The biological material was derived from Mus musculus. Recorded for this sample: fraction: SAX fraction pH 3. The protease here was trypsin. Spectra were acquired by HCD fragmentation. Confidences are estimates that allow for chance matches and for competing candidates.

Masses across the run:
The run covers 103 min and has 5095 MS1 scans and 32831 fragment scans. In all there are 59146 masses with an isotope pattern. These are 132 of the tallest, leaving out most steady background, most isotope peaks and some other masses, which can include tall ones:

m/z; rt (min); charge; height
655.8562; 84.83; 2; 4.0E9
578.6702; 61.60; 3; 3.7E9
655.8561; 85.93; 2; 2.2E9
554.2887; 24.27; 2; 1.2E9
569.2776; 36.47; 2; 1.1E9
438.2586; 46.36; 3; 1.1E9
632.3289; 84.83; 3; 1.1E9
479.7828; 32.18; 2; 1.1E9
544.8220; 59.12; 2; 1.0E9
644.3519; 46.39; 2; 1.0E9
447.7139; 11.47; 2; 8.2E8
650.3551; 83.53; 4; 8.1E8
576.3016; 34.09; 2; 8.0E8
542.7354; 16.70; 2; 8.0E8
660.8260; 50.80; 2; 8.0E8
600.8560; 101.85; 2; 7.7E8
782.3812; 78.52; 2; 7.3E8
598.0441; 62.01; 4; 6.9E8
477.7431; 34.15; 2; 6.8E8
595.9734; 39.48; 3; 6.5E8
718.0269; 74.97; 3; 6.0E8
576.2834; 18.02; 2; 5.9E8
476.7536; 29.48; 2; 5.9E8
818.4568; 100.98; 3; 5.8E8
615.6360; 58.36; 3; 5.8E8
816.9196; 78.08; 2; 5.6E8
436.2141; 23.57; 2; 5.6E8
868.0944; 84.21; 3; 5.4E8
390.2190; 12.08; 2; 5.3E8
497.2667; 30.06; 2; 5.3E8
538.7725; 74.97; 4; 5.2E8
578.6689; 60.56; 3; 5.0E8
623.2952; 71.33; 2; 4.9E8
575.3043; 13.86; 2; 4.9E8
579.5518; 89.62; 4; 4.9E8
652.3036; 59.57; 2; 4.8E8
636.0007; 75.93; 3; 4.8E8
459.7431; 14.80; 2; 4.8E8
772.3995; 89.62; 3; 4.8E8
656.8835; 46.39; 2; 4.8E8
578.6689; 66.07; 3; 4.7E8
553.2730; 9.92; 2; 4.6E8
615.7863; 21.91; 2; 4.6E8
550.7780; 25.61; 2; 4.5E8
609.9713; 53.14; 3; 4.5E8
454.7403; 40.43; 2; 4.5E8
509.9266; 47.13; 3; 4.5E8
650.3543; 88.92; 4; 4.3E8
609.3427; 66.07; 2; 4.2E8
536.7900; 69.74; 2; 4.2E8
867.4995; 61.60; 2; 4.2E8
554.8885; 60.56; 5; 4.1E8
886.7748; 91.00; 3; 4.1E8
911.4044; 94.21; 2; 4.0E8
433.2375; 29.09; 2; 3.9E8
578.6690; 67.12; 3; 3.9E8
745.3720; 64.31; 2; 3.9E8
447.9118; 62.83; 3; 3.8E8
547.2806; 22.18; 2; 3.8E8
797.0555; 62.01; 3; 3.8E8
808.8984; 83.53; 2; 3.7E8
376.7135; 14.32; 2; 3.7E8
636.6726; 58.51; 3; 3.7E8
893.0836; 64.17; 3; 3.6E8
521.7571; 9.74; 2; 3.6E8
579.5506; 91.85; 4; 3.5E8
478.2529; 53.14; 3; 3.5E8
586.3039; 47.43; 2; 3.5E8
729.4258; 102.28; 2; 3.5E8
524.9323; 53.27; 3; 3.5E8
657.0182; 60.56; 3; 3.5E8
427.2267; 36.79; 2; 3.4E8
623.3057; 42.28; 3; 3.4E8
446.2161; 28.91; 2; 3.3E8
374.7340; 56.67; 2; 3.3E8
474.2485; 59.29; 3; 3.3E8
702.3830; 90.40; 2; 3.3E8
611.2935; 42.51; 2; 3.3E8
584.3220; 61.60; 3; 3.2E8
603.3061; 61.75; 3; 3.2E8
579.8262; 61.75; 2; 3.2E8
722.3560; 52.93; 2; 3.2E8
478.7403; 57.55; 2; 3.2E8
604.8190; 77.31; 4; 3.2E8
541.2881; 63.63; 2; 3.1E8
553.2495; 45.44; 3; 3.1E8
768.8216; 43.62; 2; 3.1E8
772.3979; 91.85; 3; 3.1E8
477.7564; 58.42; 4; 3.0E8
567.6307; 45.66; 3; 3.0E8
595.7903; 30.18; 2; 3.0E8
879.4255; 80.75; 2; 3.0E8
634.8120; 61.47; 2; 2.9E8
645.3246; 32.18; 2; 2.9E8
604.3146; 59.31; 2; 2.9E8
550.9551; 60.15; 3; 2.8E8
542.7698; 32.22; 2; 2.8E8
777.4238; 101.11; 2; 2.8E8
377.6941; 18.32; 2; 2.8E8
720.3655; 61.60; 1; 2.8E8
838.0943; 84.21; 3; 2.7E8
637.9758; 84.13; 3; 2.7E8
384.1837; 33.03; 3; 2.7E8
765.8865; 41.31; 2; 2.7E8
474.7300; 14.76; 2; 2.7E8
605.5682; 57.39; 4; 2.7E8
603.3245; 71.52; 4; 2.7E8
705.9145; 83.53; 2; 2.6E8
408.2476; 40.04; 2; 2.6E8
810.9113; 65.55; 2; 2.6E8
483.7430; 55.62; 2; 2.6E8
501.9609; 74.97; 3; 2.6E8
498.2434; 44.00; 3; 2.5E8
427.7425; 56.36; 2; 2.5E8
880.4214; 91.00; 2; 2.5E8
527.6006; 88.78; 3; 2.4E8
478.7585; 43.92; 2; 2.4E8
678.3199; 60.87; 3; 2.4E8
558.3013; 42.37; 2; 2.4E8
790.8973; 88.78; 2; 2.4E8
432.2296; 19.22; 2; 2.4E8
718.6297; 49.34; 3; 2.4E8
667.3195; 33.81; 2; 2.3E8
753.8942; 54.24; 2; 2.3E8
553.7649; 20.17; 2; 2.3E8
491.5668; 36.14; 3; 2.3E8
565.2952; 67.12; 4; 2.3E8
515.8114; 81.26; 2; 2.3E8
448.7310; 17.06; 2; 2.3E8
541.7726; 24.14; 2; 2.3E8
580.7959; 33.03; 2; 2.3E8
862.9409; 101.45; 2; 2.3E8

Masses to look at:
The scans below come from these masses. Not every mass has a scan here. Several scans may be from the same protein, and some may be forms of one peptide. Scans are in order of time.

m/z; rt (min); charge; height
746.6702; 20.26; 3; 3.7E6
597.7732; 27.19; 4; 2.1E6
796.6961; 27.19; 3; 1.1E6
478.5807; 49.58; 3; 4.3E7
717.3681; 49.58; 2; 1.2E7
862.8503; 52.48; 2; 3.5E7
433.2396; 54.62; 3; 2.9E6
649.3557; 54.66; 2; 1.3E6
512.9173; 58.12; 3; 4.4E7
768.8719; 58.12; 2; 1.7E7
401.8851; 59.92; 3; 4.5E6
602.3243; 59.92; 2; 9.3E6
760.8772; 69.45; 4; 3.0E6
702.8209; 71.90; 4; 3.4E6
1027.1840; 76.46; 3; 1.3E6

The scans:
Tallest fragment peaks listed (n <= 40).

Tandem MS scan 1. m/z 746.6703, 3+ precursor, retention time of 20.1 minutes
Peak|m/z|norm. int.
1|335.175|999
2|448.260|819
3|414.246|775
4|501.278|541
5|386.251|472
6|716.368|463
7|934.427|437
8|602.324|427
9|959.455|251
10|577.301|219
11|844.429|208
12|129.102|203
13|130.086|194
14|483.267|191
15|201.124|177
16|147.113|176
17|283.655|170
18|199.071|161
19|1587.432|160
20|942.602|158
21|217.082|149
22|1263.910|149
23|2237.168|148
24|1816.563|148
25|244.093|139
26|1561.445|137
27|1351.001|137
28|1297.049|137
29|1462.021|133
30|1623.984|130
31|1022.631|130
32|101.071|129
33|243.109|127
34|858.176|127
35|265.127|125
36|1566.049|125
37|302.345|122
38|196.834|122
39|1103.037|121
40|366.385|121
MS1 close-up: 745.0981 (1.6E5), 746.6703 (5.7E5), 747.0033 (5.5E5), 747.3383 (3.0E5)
Matches:
#1 RASVSTNQDTDENDQELGMK	99%
Annotated peaks: 147.113: y1; 335.175: y3; 448.260: y4; 577.301: y5; 934.427: y8; 414.246: b4; 501.278: b5; 602.324: b6; 716.368: b7; 844.429: b8; 959.455: b9; 129.102: y1-H2O; 130.086: y1-NH3; 483.267: b5-H2O; 386.251: a4; 199.071: DT-H2O internal; 217.082: DT internal; 243.109: NQ internal; 244.093: QD internal; 101.071: immonium Q

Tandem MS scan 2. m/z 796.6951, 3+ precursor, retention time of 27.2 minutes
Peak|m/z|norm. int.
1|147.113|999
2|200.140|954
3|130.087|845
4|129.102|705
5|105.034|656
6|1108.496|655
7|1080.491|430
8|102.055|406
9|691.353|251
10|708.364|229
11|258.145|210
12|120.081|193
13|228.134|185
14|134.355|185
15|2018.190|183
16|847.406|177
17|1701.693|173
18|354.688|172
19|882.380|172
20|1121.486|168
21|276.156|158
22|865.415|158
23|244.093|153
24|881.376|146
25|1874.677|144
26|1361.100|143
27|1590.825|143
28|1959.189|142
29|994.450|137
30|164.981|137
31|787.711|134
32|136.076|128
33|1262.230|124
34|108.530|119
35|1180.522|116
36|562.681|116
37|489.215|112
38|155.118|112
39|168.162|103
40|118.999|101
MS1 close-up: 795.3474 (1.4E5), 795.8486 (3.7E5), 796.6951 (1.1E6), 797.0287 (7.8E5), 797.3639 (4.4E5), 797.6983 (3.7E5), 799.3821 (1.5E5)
Matches:
#1 NLSRGYSSQDAEEQDREFEK	90%
Annotated peaks: 147.113: y1; 276.156: y2; 708.364: y5; 354.688: y5 2+; 1080.491: y8; 228.134: b2; 691.353: b6; 865.415: b8; 1108.496: b10; 1121.486: b19 2+; 129.102: y1-H2O; 130.087: y1-NH3; 258.145: y2-H2O; 847.406: b8-H2O; 200.140: a2; 244.093: QD internal; 102.055: immonium E; 120.081: immonium F; 136.076: immonium Y

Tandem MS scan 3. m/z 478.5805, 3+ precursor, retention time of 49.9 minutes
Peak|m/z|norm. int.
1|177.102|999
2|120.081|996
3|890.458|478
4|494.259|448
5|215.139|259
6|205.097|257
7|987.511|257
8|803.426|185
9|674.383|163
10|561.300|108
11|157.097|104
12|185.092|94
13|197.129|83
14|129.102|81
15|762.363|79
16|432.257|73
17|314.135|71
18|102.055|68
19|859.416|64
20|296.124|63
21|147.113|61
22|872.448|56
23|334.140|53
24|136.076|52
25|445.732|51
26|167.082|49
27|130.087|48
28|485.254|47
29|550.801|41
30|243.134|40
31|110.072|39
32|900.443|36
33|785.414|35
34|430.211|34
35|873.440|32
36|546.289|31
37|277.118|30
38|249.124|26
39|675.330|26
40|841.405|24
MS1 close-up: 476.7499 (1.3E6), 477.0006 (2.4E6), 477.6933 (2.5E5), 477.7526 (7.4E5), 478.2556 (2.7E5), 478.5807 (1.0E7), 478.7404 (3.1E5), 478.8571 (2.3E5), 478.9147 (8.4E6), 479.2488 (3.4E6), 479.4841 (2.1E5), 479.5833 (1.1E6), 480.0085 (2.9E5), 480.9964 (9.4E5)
Matches:
#1 GFELPSEIEREK	99%
Annotated peaks: 147.113: y1; 432.257: y3; 561.300: y4; 674.383: y5; 803.426: y6; 890.458: y7; 445.732: y7 2+; 987.511: y8; 494.259: y8 2+; 550.801: y9 2+; 205.097: b2; 334.140: b3; 873.440: b8; 129.102: y1-H2O; 130.087: y1-NH3; 785.414: y6-H2O; 872.448: y7-H2O; 485.254: y8-H2O 2+; 177.102: a2; 157.097: PS-CO internal; 167.082: PS-H2O internal; 185.092: PS internal; 215.139: EL-CO internal; 243.134: EL internal; 249.124: FE-CO internal; 277.118: FE internal; 296.124: PSE-H2O internal; 314.135: PSE internal; 102.055: immonium E; 120.081: immonium F

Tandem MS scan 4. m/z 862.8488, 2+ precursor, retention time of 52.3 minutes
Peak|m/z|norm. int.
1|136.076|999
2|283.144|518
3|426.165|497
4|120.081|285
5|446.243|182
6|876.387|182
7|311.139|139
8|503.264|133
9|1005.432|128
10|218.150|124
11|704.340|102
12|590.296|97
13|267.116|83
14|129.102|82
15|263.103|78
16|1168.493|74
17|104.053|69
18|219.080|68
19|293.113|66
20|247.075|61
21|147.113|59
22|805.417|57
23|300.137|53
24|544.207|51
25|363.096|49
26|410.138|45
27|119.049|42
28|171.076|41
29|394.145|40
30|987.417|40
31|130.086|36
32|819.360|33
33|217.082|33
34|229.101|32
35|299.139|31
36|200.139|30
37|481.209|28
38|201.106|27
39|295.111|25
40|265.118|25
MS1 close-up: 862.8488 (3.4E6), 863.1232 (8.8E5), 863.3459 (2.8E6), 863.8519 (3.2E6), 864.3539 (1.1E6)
Matches:
#1 YFDMYEGDNSGPMAK	99%
Annotated peaks: 147.113: y1; 218.150: y2; 446.243: y4; 503.264: y5; 590.296: y6; 704.340: y7; 819.360: y8; 876.387: y9; 1005.432: y10; 1168.493: y11; 311.139: b2; 426.165: b3; 129.102: y1-H2O; 130.086: y1-NH3; 200.139: y2-H2O; 987.417: y10-H2O; 283.144: a2; 201.106: PM-CO internal; 219.080: DM-CO internal; 229.101: PM internal; 247.075: DM internal; 263.103: FD internal; 265.118: YE-CO internal; 267.116: MY-CO internal; 293.113: YE internal; 295.111: MY internal; 300.137: PMA internal; 394.145: FDM internal; 410.138: DMY internal; 104.053: immonium M; 120.081: immonium F; 136.076: immonium Y

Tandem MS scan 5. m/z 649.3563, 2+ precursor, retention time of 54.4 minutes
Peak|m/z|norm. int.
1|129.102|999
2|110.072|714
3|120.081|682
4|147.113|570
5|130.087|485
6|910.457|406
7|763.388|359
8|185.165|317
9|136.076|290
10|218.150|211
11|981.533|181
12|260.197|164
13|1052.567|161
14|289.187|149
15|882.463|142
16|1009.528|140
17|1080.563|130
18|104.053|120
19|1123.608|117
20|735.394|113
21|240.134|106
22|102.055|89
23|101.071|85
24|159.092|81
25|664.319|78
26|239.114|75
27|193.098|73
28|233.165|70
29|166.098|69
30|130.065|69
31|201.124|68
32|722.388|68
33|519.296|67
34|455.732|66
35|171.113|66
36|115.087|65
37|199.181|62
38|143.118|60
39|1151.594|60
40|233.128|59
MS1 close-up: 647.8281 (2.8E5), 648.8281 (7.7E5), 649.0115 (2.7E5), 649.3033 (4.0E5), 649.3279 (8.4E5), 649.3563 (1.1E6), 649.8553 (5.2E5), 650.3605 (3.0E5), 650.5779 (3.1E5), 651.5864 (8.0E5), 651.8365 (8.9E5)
Matches:
#1 FRSSWVFVAAK	99%
Annotated peaks: 147.113: y1; 218.150: y2; 289.187: y3; 664.319: b5; 763.388: b6; 910.457: b7; 455.732: b7 2+; 1009.528: b8; 1080.563: b9; 1151.594: b10; 129.102: y1-H2O; 130.087: y1-NH3; 201.124: y2-NH3; 735.394: a6; 882.463: a7; 981.533: a8; 1052.567: a9; 1123.608: a10; 143.118: VA-CO internal; 171.113: VA internal; 120.081: immonium F; 159.092: immonium W

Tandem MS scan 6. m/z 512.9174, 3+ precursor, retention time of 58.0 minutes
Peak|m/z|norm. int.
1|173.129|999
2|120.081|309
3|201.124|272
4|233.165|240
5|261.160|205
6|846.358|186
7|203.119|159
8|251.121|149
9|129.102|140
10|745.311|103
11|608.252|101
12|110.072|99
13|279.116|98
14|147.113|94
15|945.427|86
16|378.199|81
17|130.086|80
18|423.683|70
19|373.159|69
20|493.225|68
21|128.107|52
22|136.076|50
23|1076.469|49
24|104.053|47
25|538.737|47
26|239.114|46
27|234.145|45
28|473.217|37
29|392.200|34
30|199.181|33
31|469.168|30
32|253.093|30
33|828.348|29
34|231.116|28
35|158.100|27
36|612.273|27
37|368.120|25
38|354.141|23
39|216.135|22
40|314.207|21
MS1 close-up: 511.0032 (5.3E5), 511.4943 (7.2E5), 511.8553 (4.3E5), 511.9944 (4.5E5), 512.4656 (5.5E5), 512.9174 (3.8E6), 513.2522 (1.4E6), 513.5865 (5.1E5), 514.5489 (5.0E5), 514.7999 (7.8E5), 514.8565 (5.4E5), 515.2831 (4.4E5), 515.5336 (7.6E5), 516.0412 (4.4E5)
Matches:
#1 SLLFMVTHDDGSSK	99%
Annotated peaks: 147.113: y1; 234.145: y2; 378.199: y4; 493.225: y5; 608.252: y6; 745.311: y7; 373.159: y7 2+; 846.358: y8; 423.683: y8 2+; 945.427: y9; 473.217: y9 2+; 1076.469: y10; 538.737: y10 2+; 612.273: y11 2+; 201.124: b2; 314.207: b3; 129.102: y1-H2O; 130.086: y1-NH3; 216.135: y2-H2O; 828.348: y8-H2O; 173.129: a2; 231.116: MV internal; 233.165: LF-CO internal; 239.114: TH internal; 251.121: FM-CO internal; 253.093: HD internal; 261.160: LF internal; 279.116: FM internal; 354.141: THD internal; 368.120: HDD internal; 392.200: LFM internal; 469.168: THDD internal; 104.053: immonium M; 110.072: immonium H; 120.081: immonium F

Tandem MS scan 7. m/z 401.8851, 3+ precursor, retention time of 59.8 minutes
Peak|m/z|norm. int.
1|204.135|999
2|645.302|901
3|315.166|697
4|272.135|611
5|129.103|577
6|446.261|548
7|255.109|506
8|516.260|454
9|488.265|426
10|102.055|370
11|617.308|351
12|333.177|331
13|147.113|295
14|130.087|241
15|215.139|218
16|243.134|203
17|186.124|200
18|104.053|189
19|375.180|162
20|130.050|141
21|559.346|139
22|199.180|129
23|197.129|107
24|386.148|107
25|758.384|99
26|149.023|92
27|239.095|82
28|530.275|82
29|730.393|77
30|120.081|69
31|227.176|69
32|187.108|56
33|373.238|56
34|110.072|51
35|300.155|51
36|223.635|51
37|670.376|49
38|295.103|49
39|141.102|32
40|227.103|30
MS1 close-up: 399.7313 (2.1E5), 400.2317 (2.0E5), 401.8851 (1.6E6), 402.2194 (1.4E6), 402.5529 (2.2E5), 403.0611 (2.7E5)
Matches:
#1 DRMLEILEGK	99%
Annotated peaks: 147.113: y1; 204.135: y2; 333.177: y3; 446.261: y4; 223.635: y4 2+; 559.346: y5; 272.135: b2; 516.260: b4; 645.302: b5; 758.384: b6; 129.103: y1-H2O; 130.087: y1-NH3; 186.124: y2-H2O; 187.108: y2-NH3; 315.166: y3-H2O; 670.376: y6-H2O; 255.109: b2-NH3; 386.148: b3-NH3; 375.180: a3; 488.265: a4; 617.308: a5; 730.393: a6; 199.180: IL-CO internal; 215.139: LE-CO internal; 227.176: IL internal; 243.134: LE internal; 300.155: LEG internal; 530.275: RMLE internal; 102.055: immonium E; 104.053: immonium M

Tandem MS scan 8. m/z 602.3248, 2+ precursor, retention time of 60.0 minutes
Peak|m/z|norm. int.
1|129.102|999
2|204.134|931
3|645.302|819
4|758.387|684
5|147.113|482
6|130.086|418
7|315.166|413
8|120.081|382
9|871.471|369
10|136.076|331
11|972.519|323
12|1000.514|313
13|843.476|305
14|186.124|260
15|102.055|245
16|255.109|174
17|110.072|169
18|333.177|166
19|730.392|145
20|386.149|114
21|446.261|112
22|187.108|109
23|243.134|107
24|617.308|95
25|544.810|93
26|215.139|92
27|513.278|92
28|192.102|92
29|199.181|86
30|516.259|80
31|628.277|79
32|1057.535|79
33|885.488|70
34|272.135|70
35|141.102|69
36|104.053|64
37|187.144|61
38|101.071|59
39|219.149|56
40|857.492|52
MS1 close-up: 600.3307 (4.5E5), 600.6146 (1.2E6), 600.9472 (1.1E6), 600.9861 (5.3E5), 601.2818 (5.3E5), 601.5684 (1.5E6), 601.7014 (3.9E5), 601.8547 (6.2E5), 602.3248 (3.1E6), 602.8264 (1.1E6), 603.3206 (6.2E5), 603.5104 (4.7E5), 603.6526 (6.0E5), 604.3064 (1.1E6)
Same neutral mass as scan 7, at another charge and at about the same time. Recurring here: scan 7's b2, b4, b5, b6, y1, y2, y3 and y4.
Matches:
#1 DRMLEILEGK	99%
Annotated peaks: 147.113: y1; 204.134: y2; 333.177: y3; 446.261: y4; 544.810: y9 2+; 272.135: b2; 516.259: b4; 645.302: b5; 758.387: b6; 871.471: b7; 1000.514: b8; 1057.535: b9; 129.102: y1-H2O; 130.086: y1-NH3; 186.124: y2-H2O; 187.108: y2-NH3; 315.166: y3-H2O; 255.109: b2-NH3; 386.149: b3-NH3; 628.277: b5-NH3; 617.308: a5; 730.392: a6; 843.476: a7; 972.519: a8; 215.139: LE-CO internal; 243.134: LE internal; 102.055: immonium E; 104.053: immonium M

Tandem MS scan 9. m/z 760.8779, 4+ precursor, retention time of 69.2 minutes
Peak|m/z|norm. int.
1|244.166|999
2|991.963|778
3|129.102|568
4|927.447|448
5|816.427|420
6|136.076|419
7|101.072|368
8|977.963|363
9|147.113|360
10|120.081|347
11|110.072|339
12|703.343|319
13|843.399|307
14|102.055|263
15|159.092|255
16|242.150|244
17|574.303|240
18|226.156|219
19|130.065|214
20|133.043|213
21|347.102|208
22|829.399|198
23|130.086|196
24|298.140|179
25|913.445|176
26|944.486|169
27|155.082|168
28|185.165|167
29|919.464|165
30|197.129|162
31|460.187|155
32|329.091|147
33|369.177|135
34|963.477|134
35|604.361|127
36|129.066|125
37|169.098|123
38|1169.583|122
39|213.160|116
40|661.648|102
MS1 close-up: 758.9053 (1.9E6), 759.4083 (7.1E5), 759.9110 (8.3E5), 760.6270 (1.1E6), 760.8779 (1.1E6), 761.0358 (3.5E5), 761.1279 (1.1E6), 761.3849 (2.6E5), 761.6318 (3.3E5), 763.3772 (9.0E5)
Matches:
#1 INHSDQSRNRYAGWPAEIQIEGC[Carbamidomethyl]IPK selected as M+1	90%
Annotated peaks: 147.113: y1; 244.166: y2; 574.303: y5; 703.343: y6; 816.427: y7; 944.486: y8; 843.399: b14 2+; 927.447: b16 2+; 991.963: b17 2+; 661.648: b17 3+; 129.102: y1-H2O; 130.086: y1-NH3; 226.156: y2-H2O; 1169.583: y10-NH3; 129.066: AG internal; 169.098: PA internal; 242.150: IQ internal; 298.140: PAE internal; 329.091: EGC[Carbamidomethyl]-H2O internal; 347.102: EGC[Carbamidomethyl] internal; 460.187: IEGC[Carbamidomethyl] internal; 101.072: immonium Q; 102.055: immonium E; 110.072: immonium H; 133.043: immonium C(cam); 136.076: immonium Y; 159.092: immonium W

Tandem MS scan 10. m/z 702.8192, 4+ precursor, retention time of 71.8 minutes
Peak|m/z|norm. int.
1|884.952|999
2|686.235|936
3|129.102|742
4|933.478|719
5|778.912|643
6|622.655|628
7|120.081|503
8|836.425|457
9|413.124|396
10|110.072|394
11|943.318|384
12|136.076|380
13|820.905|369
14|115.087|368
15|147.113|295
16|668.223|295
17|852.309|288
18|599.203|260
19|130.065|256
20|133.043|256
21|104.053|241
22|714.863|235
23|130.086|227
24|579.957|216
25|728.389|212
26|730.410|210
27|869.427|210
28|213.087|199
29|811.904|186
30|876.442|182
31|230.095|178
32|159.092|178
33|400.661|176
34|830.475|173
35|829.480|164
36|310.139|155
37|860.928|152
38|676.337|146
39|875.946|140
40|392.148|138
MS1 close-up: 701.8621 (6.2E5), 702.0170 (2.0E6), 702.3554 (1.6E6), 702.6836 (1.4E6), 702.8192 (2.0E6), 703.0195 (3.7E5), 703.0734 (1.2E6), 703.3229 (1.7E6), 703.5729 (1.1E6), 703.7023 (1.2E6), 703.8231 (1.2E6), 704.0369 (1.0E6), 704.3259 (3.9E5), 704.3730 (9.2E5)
Matches:
#1 C[Carbamidomethyl]DHWSPC[Carbamidomethyl]PPDTYAYRLLSGGGRDK	99%
Annotated peaks: 147.113: y1; 159.092: y4 3+; 676.337: y7; 728.389: y13 2+; 778.912: y14 2+; 836.425: y15 2+; 884.952: y16 2+; 933.478: y17 2+; 622.655: y17 3+; 413.124: b3; 599.203: b4; 686.235: b5; 392.148: b6 2+; 943.318: b7; 129.102: y1-H2O; 130.086: y1-NH3; 875.946: y16-H2O 2+; 876.442: y16-NH3 2+; 668.223: b5-H2O; 133.043: a1; 213.087: PD internal; 310.139: PPD internal; 110.072: immonium H; 136.076: immonium Y

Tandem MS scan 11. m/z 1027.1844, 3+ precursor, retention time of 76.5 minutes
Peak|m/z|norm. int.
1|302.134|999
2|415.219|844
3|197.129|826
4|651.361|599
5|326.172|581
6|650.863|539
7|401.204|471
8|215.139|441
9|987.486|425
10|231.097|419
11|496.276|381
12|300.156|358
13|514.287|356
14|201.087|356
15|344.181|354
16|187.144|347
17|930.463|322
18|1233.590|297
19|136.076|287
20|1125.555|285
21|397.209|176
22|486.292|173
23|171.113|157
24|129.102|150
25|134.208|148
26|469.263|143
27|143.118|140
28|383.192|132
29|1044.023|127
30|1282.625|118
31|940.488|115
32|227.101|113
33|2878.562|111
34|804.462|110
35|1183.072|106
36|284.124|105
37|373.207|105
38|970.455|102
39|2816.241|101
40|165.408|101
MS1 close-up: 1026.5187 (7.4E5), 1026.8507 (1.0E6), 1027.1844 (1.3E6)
Matches:
#1 LTEAVVTDYLNSGNAN[Deamidated]DAVSGVREMRAPK selected as M+1	50%
#2 LTEAVVTDYLNSGN[Deamidated]ANDAVSGVREMRAPK selected as M+1	40%
Annotated peaks under the best match: 650.863: y12 2+; 930.463: y18 2+; 987.486: y19 2+; 1044.023: y20 2+; 1125.555: y21 2+; 1183.072: y22 2+; 1233.590: y23 2+; 215.139: b2; 344.181: b3; 415.219: b4; 514.287: b5; 129.102: y1-H2O; 197.129: b2-H2O; 326.172: b3-H2O; 397.209: b4-H2O; 496.276: b5-H2O; 187.144: a2; 486.292: a5; 143.118: AV-CO internal; 171.113: AV internal; 201.087: EA internal; 231.097: TE internal; 284.124: TEA-H2O internal; 300.156: EAV internal; 302.134: TEA internal; 401.204: TEAV internal; 136.076: immonium Y; 651.361: y12 2+ M+1

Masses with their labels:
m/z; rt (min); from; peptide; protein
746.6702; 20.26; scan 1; RASVSTNQDTDENDQELGMK; Tnks1bp1
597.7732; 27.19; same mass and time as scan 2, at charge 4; NLSRGYSSQDAEEQDREFEK; Tnks1bp1
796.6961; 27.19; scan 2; NLSRGYSSQDAEEQDREFEK; Tnks1bp1
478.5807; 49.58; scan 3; GFELPSEIEREK; Fam3b
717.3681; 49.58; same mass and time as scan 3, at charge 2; GFELPSEIEREK; Fam3b
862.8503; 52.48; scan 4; YFDMYEGDNSGPMAK; Fam3b
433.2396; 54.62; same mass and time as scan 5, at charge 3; FRSSWVFVAAK; Fam3b
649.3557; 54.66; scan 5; FRSSWVFVAAK; Fam3b
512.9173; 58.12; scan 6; SLLFMVTHDDGSSK; Fam3b
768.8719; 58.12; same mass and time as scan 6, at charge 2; SLLFMVTHDDGSSK; Fam3b
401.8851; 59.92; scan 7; DRMLEILEGK; Eif4g2
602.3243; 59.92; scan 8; DRMLEILEGK; Eif4g2
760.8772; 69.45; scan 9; INHSDQSRNRYAGWPAEIQIEGC[Carbamidomethyl]IPK selected as M+1; Fam3b
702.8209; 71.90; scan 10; C[Carbamidomethyl]DHWSPC[Carbamidomethyl]PPDTYAYRLLSGGGRDK; Fam3b
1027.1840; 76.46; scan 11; LTEAVVTDYLNSGNAN[Deamidated]DAVSGVREMRAPK selected as M+1 (uncertain); Eif4g2

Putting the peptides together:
- Scans 1 and 2: 2 peptides of 182 kDa tankyrase-1-binding protein (Tnks1bp1, P58871). These scans cover residues 885-924 of its 1720 residues.
- Scans 3, 4, 5, 6, 9 and 10: 6 peptides of Protein FAM3B (Fam3b, Q9D309). These scans cover residues 63-86, 126-140, 149-162 and 184-232 of its 235 residues.
- Scans 7, 8 and 11: 2 peptides of Eukaryotic translation initiation factor 4 gamma 2 (Eif4g2, Q62448). These scans cover residues 546-574 and 712-721 of its 906 residues.